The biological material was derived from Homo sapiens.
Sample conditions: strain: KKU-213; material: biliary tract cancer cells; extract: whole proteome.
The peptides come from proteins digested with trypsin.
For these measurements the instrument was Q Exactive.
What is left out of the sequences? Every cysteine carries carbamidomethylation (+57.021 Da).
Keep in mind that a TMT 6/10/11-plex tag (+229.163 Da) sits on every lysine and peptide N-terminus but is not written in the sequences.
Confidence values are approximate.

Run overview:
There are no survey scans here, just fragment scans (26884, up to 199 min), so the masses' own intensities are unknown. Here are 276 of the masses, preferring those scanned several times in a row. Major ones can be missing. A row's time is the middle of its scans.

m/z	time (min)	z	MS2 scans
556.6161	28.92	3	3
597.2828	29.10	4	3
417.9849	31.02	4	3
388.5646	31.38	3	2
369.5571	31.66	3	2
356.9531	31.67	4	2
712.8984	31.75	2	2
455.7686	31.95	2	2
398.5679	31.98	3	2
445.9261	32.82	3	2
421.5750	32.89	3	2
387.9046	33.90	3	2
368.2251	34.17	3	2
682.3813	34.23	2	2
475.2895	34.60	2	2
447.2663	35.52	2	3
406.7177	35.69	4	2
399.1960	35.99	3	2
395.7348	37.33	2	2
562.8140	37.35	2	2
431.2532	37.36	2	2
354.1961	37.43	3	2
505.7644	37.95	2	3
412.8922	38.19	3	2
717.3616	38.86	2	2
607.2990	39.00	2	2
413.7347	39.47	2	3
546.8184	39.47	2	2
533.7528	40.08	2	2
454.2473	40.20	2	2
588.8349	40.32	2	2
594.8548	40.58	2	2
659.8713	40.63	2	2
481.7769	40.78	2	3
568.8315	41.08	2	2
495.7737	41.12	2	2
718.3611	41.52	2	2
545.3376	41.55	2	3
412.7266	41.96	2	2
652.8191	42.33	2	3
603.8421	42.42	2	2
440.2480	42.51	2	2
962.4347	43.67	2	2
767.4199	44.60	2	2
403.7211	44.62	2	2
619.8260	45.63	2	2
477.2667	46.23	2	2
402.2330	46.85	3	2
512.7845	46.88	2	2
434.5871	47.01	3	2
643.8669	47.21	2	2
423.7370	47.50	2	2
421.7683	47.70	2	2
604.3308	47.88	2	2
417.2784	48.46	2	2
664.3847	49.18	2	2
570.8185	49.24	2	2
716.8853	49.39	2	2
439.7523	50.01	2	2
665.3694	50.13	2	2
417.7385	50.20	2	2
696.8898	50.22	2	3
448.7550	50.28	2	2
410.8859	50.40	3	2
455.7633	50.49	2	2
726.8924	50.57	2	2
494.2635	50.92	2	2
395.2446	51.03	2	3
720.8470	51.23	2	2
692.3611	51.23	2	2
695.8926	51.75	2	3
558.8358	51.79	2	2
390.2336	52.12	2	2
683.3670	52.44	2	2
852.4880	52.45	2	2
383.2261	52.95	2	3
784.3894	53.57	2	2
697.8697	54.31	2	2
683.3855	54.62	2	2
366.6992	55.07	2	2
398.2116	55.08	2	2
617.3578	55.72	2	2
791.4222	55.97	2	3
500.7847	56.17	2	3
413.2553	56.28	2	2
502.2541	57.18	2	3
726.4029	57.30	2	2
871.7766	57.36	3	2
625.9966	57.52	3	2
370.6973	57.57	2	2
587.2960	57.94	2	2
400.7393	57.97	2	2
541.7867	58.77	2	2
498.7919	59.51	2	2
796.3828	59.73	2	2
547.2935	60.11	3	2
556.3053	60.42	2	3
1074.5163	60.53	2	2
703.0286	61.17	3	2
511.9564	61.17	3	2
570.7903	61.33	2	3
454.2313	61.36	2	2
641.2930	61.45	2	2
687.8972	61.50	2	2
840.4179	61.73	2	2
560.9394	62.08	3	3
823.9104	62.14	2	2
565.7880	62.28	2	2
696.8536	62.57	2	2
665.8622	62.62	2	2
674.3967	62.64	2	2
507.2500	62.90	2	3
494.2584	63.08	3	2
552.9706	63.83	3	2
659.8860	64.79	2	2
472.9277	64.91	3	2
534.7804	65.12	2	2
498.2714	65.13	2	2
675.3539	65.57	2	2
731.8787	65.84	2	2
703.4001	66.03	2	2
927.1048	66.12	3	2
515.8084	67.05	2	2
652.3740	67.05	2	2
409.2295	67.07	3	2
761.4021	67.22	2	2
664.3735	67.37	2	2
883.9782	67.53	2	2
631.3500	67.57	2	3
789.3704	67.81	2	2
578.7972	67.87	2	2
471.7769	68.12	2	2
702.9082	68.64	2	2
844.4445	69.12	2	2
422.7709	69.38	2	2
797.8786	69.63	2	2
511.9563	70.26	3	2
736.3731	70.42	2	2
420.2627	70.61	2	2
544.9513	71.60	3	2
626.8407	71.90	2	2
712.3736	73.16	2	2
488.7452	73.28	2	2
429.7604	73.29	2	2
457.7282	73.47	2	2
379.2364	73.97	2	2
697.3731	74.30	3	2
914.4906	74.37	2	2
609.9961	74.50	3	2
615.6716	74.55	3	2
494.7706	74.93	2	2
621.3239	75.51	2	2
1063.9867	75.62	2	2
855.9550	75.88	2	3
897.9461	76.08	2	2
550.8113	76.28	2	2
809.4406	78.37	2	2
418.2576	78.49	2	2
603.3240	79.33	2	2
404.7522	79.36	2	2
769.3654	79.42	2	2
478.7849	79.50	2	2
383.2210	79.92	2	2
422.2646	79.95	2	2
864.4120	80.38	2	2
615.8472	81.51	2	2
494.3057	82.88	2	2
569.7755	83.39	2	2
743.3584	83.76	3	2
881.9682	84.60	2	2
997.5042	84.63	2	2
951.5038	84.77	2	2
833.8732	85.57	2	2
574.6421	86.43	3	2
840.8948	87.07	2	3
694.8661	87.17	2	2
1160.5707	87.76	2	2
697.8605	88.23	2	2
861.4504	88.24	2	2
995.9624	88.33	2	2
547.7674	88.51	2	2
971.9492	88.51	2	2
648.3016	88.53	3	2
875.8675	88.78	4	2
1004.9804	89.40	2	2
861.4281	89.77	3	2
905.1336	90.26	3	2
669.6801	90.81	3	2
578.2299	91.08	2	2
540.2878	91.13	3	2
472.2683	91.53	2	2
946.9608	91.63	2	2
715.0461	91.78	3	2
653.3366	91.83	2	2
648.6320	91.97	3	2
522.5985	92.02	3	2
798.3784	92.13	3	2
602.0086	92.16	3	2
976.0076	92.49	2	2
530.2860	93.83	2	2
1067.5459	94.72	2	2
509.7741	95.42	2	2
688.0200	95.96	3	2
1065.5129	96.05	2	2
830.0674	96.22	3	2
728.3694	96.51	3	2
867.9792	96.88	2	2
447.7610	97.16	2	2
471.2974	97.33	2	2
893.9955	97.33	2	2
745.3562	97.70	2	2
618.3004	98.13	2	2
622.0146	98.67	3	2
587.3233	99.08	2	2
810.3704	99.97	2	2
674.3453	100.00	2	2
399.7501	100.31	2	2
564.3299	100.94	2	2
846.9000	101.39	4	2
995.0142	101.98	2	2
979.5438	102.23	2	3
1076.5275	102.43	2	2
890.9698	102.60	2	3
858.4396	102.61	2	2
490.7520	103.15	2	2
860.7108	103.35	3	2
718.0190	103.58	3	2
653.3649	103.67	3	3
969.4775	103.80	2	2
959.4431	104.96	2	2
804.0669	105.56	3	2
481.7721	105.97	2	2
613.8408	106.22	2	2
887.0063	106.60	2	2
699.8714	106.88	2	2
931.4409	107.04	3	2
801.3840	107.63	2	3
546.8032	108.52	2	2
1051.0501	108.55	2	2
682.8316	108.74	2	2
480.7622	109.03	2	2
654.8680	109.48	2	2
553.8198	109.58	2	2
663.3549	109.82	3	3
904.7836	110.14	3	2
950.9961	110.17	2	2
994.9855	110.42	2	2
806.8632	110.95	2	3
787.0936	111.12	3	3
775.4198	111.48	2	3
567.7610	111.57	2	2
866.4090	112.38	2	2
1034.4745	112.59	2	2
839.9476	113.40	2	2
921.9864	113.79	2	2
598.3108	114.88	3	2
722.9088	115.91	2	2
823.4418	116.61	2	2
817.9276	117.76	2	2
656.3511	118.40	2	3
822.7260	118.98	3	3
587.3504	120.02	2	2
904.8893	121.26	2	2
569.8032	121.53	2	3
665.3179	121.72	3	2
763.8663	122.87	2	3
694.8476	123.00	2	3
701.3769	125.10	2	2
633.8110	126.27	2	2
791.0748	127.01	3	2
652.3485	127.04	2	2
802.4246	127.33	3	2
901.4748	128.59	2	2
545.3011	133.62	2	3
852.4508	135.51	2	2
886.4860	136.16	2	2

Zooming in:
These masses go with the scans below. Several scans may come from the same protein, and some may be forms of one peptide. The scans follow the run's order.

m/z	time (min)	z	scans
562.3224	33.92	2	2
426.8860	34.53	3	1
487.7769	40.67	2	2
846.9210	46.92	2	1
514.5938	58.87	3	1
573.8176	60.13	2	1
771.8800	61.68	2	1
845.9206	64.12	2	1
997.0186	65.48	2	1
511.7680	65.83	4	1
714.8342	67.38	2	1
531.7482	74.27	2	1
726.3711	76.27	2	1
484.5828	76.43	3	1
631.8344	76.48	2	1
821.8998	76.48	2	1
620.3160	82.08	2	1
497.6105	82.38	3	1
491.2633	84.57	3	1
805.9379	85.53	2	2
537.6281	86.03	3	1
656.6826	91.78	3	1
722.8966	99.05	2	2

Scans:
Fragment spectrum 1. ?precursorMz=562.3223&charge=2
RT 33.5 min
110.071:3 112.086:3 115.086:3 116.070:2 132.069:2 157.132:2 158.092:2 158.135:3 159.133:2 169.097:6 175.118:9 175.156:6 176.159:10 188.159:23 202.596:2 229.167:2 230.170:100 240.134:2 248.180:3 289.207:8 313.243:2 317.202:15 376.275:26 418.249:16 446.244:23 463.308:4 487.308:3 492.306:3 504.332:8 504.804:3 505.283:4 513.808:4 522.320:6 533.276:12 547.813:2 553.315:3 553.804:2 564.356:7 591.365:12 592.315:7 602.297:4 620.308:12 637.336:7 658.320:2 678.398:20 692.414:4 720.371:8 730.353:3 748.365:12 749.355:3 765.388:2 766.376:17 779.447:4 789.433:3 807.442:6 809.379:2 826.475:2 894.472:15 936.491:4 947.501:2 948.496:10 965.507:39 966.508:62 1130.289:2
Interpreted peaks:
230.170  whole tag
376.275  y1
418.249  b2
317.202  b1
620.308  b4
533.276  b3
748.365  b6
591.365  y4
504.332  y3
720.371  a6
289.207  a1
592.315  a4
807.442  y6
602.297  b4-H2O
505.283  a3
553.315  parent-H2O++
487.308  y3-NH3
730.353  b6-H2O
789.433  y6-H2O
553.804  parent-NH3++
Sequences that fit:
1) STDSGAK (95%)
Source protein: Zinc finger ZZ-type and EF-hand domain-containing protein 1 (ZZEF1, O43149)

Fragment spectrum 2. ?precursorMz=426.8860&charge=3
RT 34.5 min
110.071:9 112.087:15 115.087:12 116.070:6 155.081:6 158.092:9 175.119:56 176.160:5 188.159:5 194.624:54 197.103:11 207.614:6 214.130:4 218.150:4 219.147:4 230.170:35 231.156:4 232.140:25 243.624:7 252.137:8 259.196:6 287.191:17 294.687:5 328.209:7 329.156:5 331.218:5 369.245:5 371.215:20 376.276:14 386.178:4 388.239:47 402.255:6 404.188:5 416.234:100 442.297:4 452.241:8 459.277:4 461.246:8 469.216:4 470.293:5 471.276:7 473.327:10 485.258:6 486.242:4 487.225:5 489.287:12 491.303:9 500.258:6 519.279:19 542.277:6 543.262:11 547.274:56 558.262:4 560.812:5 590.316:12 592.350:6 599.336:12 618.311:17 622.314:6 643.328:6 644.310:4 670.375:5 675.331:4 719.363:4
Interpreted peaks:
416.234  b2
547.274  b3
175.119  y1
194.624  y3++
388.239  y3
230.170  whole tag
371.215  y3-NH3
519.279  a3
618.311  b4
287.191  b1
112.087  imm(R-NH3)
590.316  a4
543.262  y5-NH3
158.092  y1-NH3
252.137  y4++
243.624  y4-NH3++
259.196  a1
485.258  y4-H2O
643.328  y6-H2O
329.156  int N(deam)GR
331.218  y2
486.242  y4-NH3
214.130  int GR
644.310  y6-NH3
386.178  int GN(deam)GR
719.363  b5
Sequences that fit:
1) GEMATGN(deam)GRR (99%)
Source protein: Prefoldin subunit 3 (VBP1, P61758)

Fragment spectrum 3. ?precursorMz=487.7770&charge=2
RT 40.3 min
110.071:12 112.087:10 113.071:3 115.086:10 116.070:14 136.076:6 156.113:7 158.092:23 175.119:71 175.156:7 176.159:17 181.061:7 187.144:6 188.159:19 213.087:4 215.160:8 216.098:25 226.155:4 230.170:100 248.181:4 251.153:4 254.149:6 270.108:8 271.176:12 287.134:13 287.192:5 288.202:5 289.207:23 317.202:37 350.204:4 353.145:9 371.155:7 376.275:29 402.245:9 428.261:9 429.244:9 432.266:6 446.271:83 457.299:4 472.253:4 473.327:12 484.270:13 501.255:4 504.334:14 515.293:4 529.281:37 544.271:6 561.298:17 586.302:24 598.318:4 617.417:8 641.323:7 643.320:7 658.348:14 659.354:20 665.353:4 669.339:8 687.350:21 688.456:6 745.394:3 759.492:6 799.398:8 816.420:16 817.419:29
Interpreted peaks:
230.170  whole tag
446.271  y4
175.119  y1
317.202  b1
529.281  b3
586.302  b4
289.207  a1
158.092  y1-NH3
687.350  b5
659.354  a5
561.298  y5
658.348  y6
271.176  y2-NH3
112.087  imm(R-NH3)
428.261  y4-H2O
429.244  y4-NH3
669.339  b5-H2O
270.108  int PN(deam)G
641.323  y6-NH3
371.155  int PN(deam)GT
544.271  y5-NH3
288.202  y2
213.087  int PN(deam)
Sequences that fit:
1) SPN(deam)GTIR (99%)
Source protein: Isocitrate dehydrogenase [NADP], mitochondrial (IDH2, P48735) (or a close relative)

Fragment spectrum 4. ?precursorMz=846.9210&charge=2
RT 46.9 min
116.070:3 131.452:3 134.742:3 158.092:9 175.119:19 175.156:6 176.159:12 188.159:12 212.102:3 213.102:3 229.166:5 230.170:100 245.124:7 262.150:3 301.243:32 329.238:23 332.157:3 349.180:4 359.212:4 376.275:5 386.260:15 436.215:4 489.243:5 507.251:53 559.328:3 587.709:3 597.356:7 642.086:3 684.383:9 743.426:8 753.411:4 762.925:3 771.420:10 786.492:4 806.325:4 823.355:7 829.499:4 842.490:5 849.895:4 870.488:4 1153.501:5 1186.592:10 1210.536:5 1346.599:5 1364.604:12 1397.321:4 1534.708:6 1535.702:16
Interpreted peaks:
230.170  whole tag
507.251  y5
301.243  a1
329.238  b1
175.119  y1
386.260  b2
1364.604  y16
771.420  b7
1186.592  b12
158.092  y1-NH3
684.383  b6
743.426  a7
597.356  b5
245.124  y2-NH3
823.355  y9
1346.599  y16-H2O
842.490  a8
1210.536  y14
489.243  y5-H2O
1153.501  y13
806.325  y9-NH3
870.488  b8
349.180  y3
753.411  b7-H2O
436.215  y4
212.102  int GPG
332.157  y3-NH3
262.150  y2
Sequences that fit:
1) VGPGGSSVGSGDASSSR (99%)
Source protein: E3 ubiquitin-protein ligase TRIM41 (TRIM41, Q8WV44)

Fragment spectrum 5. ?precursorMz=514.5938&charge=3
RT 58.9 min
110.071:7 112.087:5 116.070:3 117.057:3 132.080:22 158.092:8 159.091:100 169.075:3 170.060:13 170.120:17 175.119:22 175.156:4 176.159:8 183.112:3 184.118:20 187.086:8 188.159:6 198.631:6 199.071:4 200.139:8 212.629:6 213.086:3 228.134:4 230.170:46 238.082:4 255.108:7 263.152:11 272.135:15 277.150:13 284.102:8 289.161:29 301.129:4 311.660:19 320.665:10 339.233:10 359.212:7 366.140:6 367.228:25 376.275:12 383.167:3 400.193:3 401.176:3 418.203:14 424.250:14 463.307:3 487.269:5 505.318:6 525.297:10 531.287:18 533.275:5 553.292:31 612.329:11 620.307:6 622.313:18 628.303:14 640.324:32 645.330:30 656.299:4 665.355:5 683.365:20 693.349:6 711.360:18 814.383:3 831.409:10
Interpreted peaks:
159.091  imm(W)
230.170  whole tag
640.324  b4
553.292  b3
645.330  y5
289.161  y2
367.228  b1
175.119  y1
683.365  a5
184.118  b1++
311.660  b4-H2O++
531.287  y4
711.360  b5
622.313  b4-H2O
272.135  y2-NH3
628.303  y5-NH3
424.250  b2
418.203  y3
277.150  b3++
612.329  a4
339.233  a1
831.409  y6
525.297  a3
320.665  b4++
158.092  y1-NH3
200.139  int NL-CO
110.071  imm(H)
693.349  b5-H2O
212.629  b2++
112.087  imm(R-NH3)
301.129  int WN
228.134  int NL
400.193  y3-H2O
401.176  y3-NH3
814.383  y6-NH3
Sequences that fit:
1) HGESAWNLENR (99%)
Source protein: Phosphoglycerate mutase 1 (PGAM1, P18669)

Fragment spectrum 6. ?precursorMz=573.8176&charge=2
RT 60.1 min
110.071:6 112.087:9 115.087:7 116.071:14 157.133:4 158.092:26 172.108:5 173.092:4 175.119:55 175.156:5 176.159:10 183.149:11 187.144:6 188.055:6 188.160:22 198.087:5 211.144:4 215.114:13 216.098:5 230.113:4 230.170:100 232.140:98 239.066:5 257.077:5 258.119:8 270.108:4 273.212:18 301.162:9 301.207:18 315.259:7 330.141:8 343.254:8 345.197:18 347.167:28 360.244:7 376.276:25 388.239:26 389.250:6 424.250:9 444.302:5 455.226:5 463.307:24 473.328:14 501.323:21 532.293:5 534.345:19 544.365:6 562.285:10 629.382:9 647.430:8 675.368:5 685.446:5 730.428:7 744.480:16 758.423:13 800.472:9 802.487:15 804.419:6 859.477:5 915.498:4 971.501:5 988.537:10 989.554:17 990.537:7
Interpreted peaks:
230.170  whole tag
232.140  y2
175.119  y1
347.167  y3
388.239  b2
158.092  y1-NH3
501.323  b3
301.207  b1
273.212  a1
473.328  a3
215.114  y2-NH3
800.472  b6
112.087  imm(R-NH3)
330.141  y3-NH3
360.244  a2
685.446  b5
915.498  b7
Sequences that fit:
1) ASIAIDN(deam)GR (99%)
Source protein: Zinc finger CCHC-type and RNA-binding motif-containing protein 1 (ZCRB1, Q8TBF4)

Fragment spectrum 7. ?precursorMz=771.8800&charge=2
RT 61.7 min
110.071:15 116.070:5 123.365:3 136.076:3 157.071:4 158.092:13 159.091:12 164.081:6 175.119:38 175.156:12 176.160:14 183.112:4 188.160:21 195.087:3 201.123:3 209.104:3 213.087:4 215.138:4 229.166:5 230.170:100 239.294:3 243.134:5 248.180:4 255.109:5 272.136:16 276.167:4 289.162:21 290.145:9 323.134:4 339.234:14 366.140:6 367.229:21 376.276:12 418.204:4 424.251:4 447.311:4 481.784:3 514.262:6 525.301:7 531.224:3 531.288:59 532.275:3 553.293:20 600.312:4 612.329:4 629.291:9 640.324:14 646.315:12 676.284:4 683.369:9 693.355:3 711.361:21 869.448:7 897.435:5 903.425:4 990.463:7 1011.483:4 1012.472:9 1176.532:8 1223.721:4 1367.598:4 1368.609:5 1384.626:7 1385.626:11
Against scan 5, this peptide measures about 0.99 Da heavier. Shared peaks include scan 5's b2, b3, b4, b5, y1, y2, y3 and y4. Shifted by that mass: scan 5's y5 to 646.315.
Interpreted peaks:
230.170  whole tag
531.288  y4
175.119  y1
711.361  b5
367.229  b1
289.162  y2
553.293  b3
272.136  y2-NH3
110.071  imm(H)
339.234  a1
640.324  b4
158.092  y1-NH3
159.091  imm(W)
646.315  y5
1012.472  b7
683.369  a5
629.291  y5-NH3
1176.532  y10
990.463  y8
525.301  a3
869.448  a6
514.262  y4-NH3
897.435  b6
243.134  int LE
903.425  y7
424.251  b2
612.329  a4
215.138  int LE-CO
418.204  y3
693.355  b5-H2O
Sequences that fit:
1) HGESAWN(deam)LENR (98%)
Source protein: Phosphoglycerate mutase 1 (PGAM1, P18669)

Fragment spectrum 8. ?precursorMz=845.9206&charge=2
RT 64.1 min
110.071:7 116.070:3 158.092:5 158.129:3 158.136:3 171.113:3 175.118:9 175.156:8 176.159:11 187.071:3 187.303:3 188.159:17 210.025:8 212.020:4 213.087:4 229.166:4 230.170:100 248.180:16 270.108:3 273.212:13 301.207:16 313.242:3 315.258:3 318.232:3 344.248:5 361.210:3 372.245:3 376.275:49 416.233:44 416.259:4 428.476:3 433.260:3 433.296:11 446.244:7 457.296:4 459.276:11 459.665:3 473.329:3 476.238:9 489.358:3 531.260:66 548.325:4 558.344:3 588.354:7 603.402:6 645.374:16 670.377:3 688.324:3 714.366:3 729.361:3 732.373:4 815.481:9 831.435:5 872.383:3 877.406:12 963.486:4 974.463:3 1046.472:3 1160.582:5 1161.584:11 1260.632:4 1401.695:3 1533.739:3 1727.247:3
Interpreted peaks:
230.170  whole tag
531.260  b3
376.275  y1
416.233  b2
301.207  b1
645.374  y4
273.212  a1
588.354  y3
831.435  y6
1160.582  y9
729.361  b5
1046.472  b8
270.108  int GPD
Sequences that fit:
1) ADDPTMGEGPDK (99%)
Source protein: Syntaxin-binding protein 1 (STXBP1, P61764)

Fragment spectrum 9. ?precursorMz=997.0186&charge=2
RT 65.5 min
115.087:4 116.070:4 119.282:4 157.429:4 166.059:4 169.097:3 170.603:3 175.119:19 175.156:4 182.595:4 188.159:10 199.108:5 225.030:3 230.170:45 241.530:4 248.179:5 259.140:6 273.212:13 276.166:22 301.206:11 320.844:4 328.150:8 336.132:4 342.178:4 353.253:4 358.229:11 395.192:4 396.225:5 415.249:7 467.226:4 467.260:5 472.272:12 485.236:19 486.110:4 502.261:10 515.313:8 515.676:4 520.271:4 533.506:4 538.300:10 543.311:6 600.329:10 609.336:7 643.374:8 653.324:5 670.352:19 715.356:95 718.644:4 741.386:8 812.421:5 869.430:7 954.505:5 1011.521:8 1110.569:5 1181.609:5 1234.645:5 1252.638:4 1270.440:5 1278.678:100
Interpreted peaks:
1278.678  y14
715.356  b7
230.170  whole tag
276.166  y2
175.119  y1
485.236  y4-NH3
670.352  y6
273.212  a1
472.272  b4
301.206  b1
358.229  b2
502.261  y4
600.329  b6
515.313  a5
328.150  int PET
741.386  y7
1011.521  y11
869.430  b9
415.249  b3
259.140  y2-NH3
543.311  b5
1110.569  b12
954.505  y10
396.225  int PGLGA
467.260  int PGLGAA
653.324  y6-NH3
1234.645  b14-H2O
1181.609  b13
1252.638  b14
395.192  int PAPE
169.097  int AP
Sequences that fit:
1) AGGGAGDPGLGAAAAPAPETR (99%)
Source protein: Ras-related protein Rab-32 (RAB32, Q13637)

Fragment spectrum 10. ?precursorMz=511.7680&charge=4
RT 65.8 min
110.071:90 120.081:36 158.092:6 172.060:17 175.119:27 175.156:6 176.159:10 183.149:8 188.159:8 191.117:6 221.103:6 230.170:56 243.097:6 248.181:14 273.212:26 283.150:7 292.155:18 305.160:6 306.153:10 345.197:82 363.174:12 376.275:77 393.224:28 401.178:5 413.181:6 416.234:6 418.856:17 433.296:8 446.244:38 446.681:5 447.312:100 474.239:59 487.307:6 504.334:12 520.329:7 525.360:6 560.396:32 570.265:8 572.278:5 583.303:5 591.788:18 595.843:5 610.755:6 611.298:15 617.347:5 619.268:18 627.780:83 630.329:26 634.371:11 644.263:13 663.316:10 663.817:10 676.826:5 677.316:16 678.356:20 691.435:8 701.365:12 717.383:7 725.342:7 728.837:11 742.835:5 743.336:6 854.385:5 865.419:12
Interpreted peaks:
447.312  y2
110.071  imm(H)
627.780  b8++
345.197  b1
376.275  y1
474.239  b2
230.170  whole tag
446.244  a2
560.396  y3
619.268  b8-NH3++
418.856  b8+++
677.316  b9++
611.298  b3
363.174  b4++
306.153  b3++
570.265  b7++
691.435  y4
717.383  y10++
725.342  b4
743.336  b10++ M+1
401.178  int ERD
854.385  b5
742.835  b10++
583.303  a3
595.843  y8++
Sequences that fit:
1) DEHNEERDVMLAK (99%)
Source protein: DNA replication licensing factor MCM5 (MCM5, P33992)

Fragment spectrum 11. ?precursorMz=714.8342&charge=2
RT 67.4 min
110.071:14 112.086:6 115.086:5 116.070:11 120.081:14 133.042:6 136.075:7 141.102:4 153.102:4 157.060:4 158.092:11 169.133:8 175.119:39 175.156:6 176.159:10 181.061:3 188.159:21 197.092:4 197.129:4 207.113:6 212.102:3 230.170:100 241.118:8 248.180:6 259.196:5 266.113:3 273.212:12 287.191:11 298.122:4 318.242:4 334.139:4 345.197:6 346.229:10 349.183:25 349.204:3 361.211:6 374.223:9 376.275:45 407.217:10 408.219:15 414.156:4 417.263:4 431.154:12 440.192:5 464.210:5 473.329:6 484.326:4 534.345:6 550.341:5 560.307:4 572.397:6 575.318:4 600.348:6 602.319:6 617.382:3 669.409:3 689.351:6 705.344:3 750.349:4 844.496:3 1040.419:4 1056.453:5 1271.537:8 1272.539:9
Interpreted peaks:
230.170  whole tag
175.119  y1
349.183  y3
120.081  imm(F)
287.191  b1
158.092  y1-NH3
346.229  a2
374.223  b2
689.351  b5
112.086  imm(R-NH3)
602.319  b4
259.196  a1
464.210  y4
Sequences that fit:
1) GSPMSFEDSSR (85%)
Source protein: Ubiquitin-protein ligase E3C (UBE3C, Q15386)

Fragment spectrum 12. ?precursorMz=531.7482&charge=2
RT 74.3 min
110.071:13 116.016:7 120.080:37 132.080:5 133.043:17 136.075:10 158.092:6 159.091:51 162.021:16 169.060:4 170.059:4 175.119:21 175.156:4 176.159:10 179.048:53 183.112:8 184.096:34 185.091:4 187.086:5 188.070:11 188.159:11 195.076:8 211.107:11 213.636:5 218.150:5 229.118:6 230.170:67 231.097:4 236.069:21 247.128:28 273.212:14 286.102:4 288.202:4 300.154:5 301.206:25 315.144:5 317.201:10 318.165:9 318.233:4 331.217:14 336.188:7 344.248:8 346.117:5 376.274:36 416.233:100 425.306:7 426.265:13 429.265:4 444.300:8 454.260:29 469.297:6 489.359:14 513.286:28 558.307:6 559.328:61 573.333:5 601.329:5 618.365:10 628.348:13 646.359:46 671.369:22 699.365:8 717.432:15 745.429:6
Interpreted peaks:
416.233  b2
230.170  whole tag
179.048  y1
159.091  imm(W)
513.286  b3
301.206  b1
671.369  a4
236.069  y2
133.043  imm(C(cam))
273.212  a1
699.365  b4
346.117  y3-H2O
Sequences that fit:
1) ADPWQGC (98%)
Source protein: Small ribosomal subunit protein bS21m (MRPS21, P82921)

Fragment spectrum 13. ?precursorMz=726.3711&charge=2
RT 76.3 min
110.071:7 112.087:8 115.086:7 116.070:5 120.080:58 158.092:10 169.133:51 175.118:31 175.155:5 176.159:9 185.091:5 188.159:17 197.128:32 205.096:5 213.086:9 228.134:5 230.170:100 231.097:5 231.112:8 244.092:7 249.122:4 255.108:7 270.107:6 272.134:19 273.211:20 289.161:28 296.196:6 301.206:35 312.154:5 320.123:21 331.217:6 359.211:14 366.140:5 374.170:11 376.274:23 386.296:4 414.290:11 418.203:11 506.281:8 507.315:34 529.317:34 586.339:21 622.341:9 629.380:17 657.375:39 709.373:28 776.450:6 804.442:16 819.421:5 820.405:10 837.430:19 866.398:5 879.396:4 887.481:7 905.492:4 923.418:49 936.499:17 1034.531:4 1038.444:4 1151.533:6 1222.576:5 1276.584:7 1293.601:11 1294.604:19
Interpreted peaks:
230.170  whole tag
120.080  imm(F)
923.418  y8
657.375  b5
301.206  b1
529.317  b3
175.118  y1
289.161  y2
586.339  b4
273.211  a1
272.134  y2-NH3
629.380  a5
804.442  b6
418.203  y3
414.290  b2
158.092  y1-NH3
213.086  int TE-H2O
231.112  int FT-H2O
112.087  imm(R-NH3)
887.481  b7-H2O
244.092  int EN
776.450  a6
1151.533  y10
231.097  int TE
866.398  y7
1034.531  b8
905.492  b7
386.296  a2
1038.444  y9
249.122  int FT
Sequences that fit:
1) ALDGAFTEENR (99%)
Source protein: Talin-1 (TLN1, Q9Y490)

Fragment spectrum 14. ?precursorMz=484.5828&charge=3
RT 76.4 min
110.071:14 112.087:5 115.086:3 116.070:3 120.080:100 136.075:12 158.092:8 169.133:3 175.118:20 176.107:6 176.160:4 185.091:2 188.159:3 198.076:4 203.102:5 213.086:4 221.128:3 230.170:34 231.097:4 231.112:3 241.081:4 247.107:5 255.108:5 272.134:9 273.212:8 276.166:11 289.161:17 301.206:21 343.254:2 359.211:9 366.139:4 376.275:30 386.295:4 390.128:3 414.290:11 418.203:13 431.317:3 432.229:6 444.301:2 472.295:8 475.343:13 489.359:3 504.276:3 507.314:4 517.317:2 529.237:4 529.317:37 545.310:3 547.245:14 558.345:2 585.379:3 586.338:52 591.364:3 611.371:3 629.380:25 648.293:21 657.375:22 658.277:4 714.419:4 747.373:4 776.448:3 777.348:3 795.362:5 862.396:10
Same neutral mass as scan 13, at another charge and at about the same time. Shared peaks include that scan's b1, b2, b3, b4, b5, y1, y2 and y3.
Interpreted peaks:
120.080  imm(F)
586.338  b4
529.317  b3
230.170  whole tag
629.380  a5
657.375  b5
301.206  b1
648.293  y5
175.118  y1
289.161  y2
547.245  y4
418.203  y3
414.290  b2
272.134  y2-NH3
273.212  a1
158.092  y1-NH3
203.102  int TE-CO
112.087  imm(R-NH3)
795.362  y6
213.086  int TE-H2O
386.295  a2
231.097  int TE
529.237  y4-H2O
777.348  y6-H2O
558.345  a4
Sequences that fit:
1) ALDGAFTEENR (99%)
Source protein: Talin-1 (TLN1, Q9Y490)

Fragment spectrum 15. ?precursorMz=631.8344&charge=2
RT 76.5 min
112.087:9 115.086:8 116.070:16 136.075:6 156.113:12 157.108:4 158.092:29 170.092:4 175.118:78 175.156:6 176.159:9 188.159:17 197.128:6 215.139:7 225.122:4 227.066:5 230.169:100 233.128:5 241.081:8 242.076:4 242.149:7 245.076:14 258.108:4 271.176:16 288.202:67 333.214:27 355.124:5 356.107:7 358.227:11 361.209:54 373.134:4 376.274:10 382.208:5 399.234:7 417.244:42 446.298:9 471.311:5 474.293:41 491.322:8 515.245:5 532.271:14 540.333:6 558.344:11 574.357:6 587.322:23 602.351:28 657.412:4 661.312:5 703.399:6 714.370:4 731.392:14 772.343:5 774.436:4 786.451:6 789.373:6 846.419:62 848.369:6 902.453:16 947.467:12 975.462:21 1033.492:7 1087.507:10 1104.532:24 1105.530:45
Interpreted peaks:
230.169  whole tag
175.118  y1
288.202  y2
846.419  b5
361.209  b1
417.244  y3
474.293  b2
158.092  y1-NH3
602.351  b3
333.214  a1
975.462  b6
271.176  y2-NH3
902.453  y7
731.392  b4
245.076  int ED
532.271  y4
947.467  a6
446.298  a2
112.087  imm(R-NH3)
242.149  int LQ
399.234  y3-H2O
703.399  a4
789.373  y6
574.357  a3
227.066  int ED-H2O
772.343  y6-NH3
661.312  y5
515.245  y4-NH3
355.124  int QED-H2O
373.134  int QED
258.108  int QE
157.108  y1-H2O
714.370  b4-NH3
Sequences that fit:
1) MLQEDELR (99%)
Source protein: ADP-ribosylation factor 5 (ARF5, P84085)

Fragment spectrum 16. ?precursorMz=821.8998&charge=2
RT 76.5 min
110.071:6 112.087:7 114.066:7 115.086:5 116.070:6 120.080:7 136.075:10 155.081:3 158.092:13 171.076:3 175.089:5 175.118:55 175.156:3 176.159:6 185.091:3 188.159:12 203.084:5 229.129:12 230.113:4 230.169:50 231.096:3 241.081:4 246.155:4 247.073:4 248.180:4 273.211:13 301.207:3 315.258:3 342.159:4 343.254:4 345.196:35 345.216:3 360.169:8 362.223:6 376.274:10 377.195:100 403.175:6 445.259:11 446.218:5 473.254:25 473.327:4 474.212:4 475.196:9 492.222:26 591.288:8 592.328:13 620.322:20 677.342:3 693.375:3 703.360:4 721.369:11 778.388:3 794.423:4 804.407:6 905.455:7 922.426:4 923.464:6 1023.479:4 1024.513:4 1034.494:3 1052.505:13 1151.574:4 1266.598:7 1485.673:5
Interpreted peaks:
377.195  y3
175.118  y1
230.169  whole tag
345.196  b1
492.222  y4
473.254  b2
620.322  b3
592.328  a3
1052.505  b7
158.092  y1-NH3
229.129  y2-NH3
721.369  b4
445.259  a2
475.196  y4-NH3
360.169  y3-NH3
591.288  y5
905.455  b6-H2O
112.087  imm(R-NH3)
120.080  imm(F)
1266.598  b9
923.464  b6
804.407  b5-H2O
175.089  int MA-CO
203.084  int MA
1024.513  a7
474.212  y4-H2O
1023.479  y9
247.073  int N(deam)M
246.155  y2
703.360  b4-H2O
922.426  y8
1151.574  b8
1034.494  b7-H2O
693.375  a4
231.096  int TE
Sequences that fit:
1) DQFTTTEVN(deam)MAR (99%)
Source protein: Prefoldin subunit 3 (VBP1, P61758)

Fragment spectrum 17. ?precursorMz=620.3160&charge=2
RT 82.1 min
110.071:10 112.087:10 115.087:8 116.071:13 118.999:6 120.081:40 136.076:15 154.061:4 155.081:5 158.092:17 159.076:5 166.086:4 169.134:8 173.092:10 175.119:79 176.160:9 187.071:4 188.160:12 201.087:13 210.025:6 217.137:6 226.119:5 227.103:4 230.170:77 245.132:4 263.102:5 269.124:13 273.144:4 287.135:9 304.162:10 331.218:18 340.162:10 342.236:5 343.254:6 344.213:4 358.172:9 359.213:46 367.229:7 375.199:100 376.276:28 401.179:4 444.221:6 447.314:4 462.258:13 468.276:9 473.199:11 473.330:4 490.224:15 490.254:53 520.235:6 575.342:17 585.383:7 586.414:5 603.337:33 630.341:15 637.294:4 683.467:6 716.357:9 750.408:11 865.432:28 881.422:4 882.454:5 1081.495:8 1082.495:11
Interpreted peaks:
375.199  y3
175.119  y1
230.170  whole tag
490.254  b2
359.213  b1
120.081  imm(F)
603.337  b3
865.432  b5
331.218  a1
158.092  y1-NH3
575.342  a3
490.224  y4
201.087  int AE
462.258  a2
473.199  y4-NH3
750.408  b4
112.087  imm(R-NH3)
304.162  y2
173.092  int AE-CO
287.135  y2-NH3
358.172  y3-NH3
217.137  int MI-CO
263.102  int FN(deam)
159.076  int N(deam)A-CO
245.132  int MI
187.071  int N(deam)A
881.422  y7
637.294  y5
Sequences that fit:
1) EMIFN(deam)AER (99%)
Source protein: Amyloid beta precursor like protein 2 (APLP2, Q06481)

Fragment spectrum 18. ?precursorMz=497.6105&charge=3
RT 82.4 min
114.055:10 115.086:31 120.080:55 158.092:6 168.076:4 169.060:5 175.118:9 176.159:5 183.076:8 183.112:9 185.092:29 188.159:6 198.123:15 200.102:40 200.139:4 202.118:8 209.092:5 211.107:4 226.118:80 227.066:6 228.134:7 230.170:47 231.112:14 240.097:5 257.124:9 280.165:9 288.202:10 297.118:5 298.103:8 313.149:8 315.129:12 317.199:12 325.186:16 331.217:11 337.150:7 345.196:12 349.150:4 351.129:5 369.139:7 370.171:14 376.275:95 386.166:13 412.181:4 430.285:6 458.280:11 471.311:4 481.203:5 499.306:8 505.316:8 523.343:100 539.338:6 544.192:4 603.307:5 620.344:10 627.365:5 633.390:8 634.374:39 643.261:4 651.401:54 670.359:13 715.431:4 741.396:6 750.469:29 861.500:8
Interpreted peaks: no ion series assigned
Sequences that fit: no confident match

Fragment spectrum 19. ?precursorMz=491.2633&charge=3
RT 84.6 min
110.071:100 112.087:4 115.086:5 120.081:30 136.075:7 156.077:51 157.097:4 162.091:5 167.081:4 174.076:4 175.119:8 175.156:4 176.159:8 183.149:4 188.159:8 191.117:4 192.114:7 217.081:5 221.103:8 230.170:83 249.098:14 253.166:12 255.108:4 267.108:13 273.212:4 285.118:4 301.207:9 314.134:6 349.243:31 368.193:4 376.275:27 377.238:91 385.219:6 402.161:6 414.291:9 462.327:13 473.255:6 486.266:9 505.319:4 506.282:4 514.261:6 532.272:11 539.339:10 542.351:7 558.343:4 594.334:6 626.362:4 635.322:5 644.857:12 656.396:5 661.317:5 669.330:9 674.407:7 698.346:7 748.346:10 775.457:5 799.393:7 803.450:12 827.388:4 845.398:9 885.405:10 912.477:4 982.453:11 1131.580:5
Interpreted peaks:
110.071  imm(H)
377.238  b1
230.170  whole tag
156.077  y1
349.243  a1
120.081  imm(F)
267.108  y2-H2O
462.327  a2
803.450  b5
982.453  y8
885.405  y7
669.330  y5
486.266  int SELR
674.407  b4
698.346  int PSELRD
385.219  int LRD
314.134  int PSE
514.261  int ELRD
594.334  b8++
775.457  a5
656.396  b4-H2O
217.081  int SE
112.087  imm(R-NH3)
285.118  y2
Sequences that fit:
1) FLPSELRDEH (99%)
Source protein: Talin-1 (TLN1, Q9Y490)

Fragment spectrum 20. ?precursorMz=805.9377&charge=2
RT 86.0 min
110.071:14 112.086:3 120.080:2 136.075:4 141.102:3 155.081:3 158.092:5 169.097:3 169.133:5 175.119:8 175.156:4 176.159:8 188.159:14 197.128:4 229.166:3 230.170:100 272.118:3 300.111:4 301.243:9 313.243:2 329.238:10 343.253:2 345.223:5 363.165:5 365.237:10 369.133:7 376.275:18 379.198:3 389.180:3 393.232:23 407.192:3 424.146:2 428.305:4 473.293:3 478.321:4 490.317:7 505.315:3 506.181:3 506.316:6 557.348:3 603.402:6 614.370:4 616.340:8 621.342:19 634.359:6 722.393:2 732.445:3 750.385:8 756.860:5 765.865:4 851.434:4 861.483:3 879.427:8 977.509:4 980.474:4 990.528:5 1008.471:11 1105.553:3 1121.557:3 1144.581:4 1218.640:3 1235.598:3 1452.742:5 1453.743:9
Interpreted peaks:
230.170  whole tag
376.275  y1
329.238  b1
301.243  a1
634.359  y3
980.474  y6-NH3
977.509  b7
614.370  b4
428.305  b2
557.348  b3
505.315  y2
1235.598  b9
120.080  imm(F)
Sequences that fit:
1) VVEGFTDEEK (95%)
Source protein: Ubiquitin-protein ligase E3C (UBE3C, Q15386)

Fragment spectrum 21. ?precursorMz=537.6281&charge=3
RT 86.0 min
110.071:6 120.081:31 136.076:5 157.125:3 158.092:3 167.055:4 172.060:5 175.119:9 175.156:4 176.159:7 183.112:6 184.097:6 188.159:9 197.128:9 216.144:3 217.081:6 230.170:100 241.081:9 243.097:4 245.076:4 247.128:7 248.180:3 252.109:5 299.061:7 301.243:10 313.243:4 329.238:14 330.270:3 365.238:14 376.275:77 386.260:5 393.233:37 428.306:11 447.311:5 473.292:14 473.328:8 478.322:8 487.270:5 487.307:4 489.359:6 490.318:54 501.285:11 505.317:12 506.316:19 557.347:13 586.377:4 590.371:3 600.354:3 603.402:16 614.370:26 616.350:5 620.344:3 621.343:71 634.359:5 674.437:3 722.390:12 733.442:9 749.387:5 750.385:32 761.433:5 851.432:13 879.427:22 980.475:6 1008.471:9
The same neutral mass as scan 20, at another charge and at about the same time. The peaks in common include scan 20's b1, b2, b3, b4, y1, y2 and y3.
Interpreted peaks:
230.170  whole tag
376.275  y1
120.081  imm(F)
614.370  b4
329.238  b1
557.347  b3
505.317  y2
428.306  b2
301.243  a1
733.442  a5
980.475  y6-NH3
749.387  y4
761.433  b5
634.359  y3
616.350  y3-H2O
487.307  y2-H2O
586.377  a4
Sequences that fit:
1) VVEGFTDEEK (99%)
Source protein: Ubiquitin-protein ligase E3C (UBE3C, Q15386)

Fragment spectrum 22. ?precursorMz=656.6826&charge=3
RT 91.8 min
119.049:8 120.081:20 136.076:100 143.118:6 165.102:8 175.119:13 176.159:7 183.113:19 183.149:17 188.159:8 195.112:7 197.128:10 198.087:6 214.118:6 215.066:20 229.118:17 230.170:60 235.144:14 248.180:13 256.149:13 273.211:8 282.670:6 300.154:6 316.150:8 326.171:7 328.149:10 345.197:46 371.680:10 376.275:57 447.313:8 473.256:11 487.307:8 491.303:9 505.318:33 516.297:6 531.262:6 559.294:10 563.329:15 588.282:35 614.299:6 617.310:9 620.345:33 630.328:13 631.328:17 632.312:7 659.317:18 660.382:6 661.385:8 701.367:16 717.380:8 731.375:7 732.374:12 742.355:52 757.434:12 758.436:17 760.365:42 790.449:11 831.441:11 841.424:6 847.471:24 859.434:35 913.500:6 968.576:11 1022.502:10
Interpreted peaks:
136.076  imm(Y)
230.170  whole tag
376.275  y1
742.355  b5-H2O
345.197  b1
760.365  b5
859.434  b6
588.282  b3
620.345  y3
505.318  y2
847.471  y6
659.317  b4
229.118  int LD
631.328  a4
732.374  a5
831.441  a6
473.256  b2
790.449  y5
1022.502  b7
487.307  y2-H2O
214.118  int VGG
841.424  b6-H2O
Sequences that fit:
1) N(deam)QDATVYVGGLDEK (99%)
Source protein: Splicing factor 3B subunit 4 (SF3B4, Q15427)

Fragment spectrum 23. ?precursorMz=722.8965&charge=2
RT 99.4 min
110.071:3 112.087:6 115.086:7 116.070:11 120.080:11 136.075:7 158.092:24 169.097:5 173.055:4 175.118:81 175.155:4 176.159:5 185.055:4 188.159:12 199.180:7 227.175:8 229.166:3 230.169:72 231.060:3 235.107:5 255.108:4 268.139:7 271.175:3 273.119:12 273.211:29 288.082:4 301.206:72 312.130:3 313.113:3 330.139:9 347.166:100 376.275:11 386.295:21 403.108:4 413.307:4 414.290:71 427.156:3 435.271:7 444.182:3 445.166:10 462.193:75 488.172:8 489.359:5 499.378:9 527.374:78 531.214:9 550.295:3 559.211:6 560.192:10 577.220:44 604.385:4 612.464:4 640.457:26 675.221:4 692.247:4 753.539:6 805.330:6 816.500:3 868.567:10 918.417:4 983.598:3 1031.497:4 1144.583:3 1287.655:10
Interpreted peaks:
347.166  y3
175.118  y1
527.374  b3
462.193  y4
301.206  b1
230.169  whole tag
414.290  b2
577.220  y5
273.211  a1
640.457  b4
158.092  y1-NH3
386.295  a2
273.119  y2-NH3
868.567  b6
560.192  y5-NH3
445.166  y4-NH3
330.139  y3-NH3
499.378  a3
227.175  int IL
199.180  int IL-CO
753.539  b5
112.087  imm(R-NH3)
805.330  y7
559.211  y5-H2O
692.247  y6
612.464  a4
288.082  int N(deam)DG
675.221  y6-NH3
918.417  y8
1031.497  y9
403.108  int DN(deam)DG
173.055  int DG
231.060  int DN(deam)
444.182  y4-H2O
1144.583  y10
983.598  b7
Sequences that fit:
1) AILILDN(deam)DGDR (99%)
Source protein: Coatomer subunit zeta-1 (COPZ1, P61923)

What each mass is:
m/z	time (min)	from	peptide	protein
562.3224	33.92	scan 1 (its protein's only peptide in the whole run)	STDSGAK	ZZEF1 (rests on one peptide)
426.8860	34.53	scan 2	GEMATGN(deam)GRR	VBP1
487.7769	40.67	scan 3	SPN(deam)GTIR	IDH2 (or a close relative)
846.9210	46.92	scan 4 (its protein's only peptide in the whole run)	VGPGGSSVGSGDASSSR	TRIM41 (rests on one peptide)
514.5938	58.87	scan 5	HGESAWNLENR	PGAM1
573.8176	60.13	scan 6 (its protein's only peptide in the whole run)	ASIAIDN(deam)GR	ZCRB1 (rests on one peptide)
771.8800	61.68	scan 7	HGESAWN(deam)LENR	PGAM1
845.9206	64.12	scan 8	ADDPTMGEGPDK	STXBP1
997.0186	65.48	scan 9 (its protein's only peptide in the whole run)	AGGGAGDPGLGAAAAPAPETR	RAB32 (rests on one peptide)
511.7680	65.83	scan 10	DEHNEERDVMLAK	MCM5
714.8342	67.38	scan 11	GSPMSFEDSSR	UBE3C
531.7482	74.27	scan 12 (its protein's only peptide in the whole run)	ADPWQGC	MRPS21 (rests on one peptide)
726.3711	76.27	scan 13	ALDGAFTEENR	TLN1
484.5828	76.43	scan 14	ALDGAFTEENR	TLN1
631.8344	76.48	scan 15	MLQEDELR	ARF5
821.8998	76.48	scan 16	DQFTTTEVN(deam)MAR	VBP1
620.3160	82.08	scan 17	EMIFN(deam)AER	APLP2
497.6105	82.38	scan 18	no label	-
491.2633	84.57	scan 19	FLPSELRDEH	TLN1
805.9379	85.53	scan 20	VVEGFTDEEK	UBE3C
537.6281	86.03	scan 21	VVEGFTDEEK	UBE3C
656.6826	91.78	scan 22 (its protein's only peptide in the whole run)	N(deam)QDATVYVGGLDEK	SF3B4 (rests on one peptide)
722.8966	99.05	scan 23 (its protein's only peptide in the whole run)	AILILDN(deam)DGDR	COPZ1 (rests on one peptide)

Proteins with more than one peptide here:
- Scans 2 and 16: 2 peptides of Prefoldin subunit 3 (VBP1, P61758). These scans cover residues 11-20 and 167-178 of its 197 residues.
- Scans 11, 20 and 21: 2 peptides of Ubiquitin-protein ligase E3C (UBE3C, Q15386). These scans cover residues 485-495 and 999-1008 of its 1083 residues.
- Scans 13, 14 and 19: 2 peptides of Talin-1 (TLN1, Q9Y490). These scans cover residues 1545-1555 and 2532-2541 of its 2541 residues.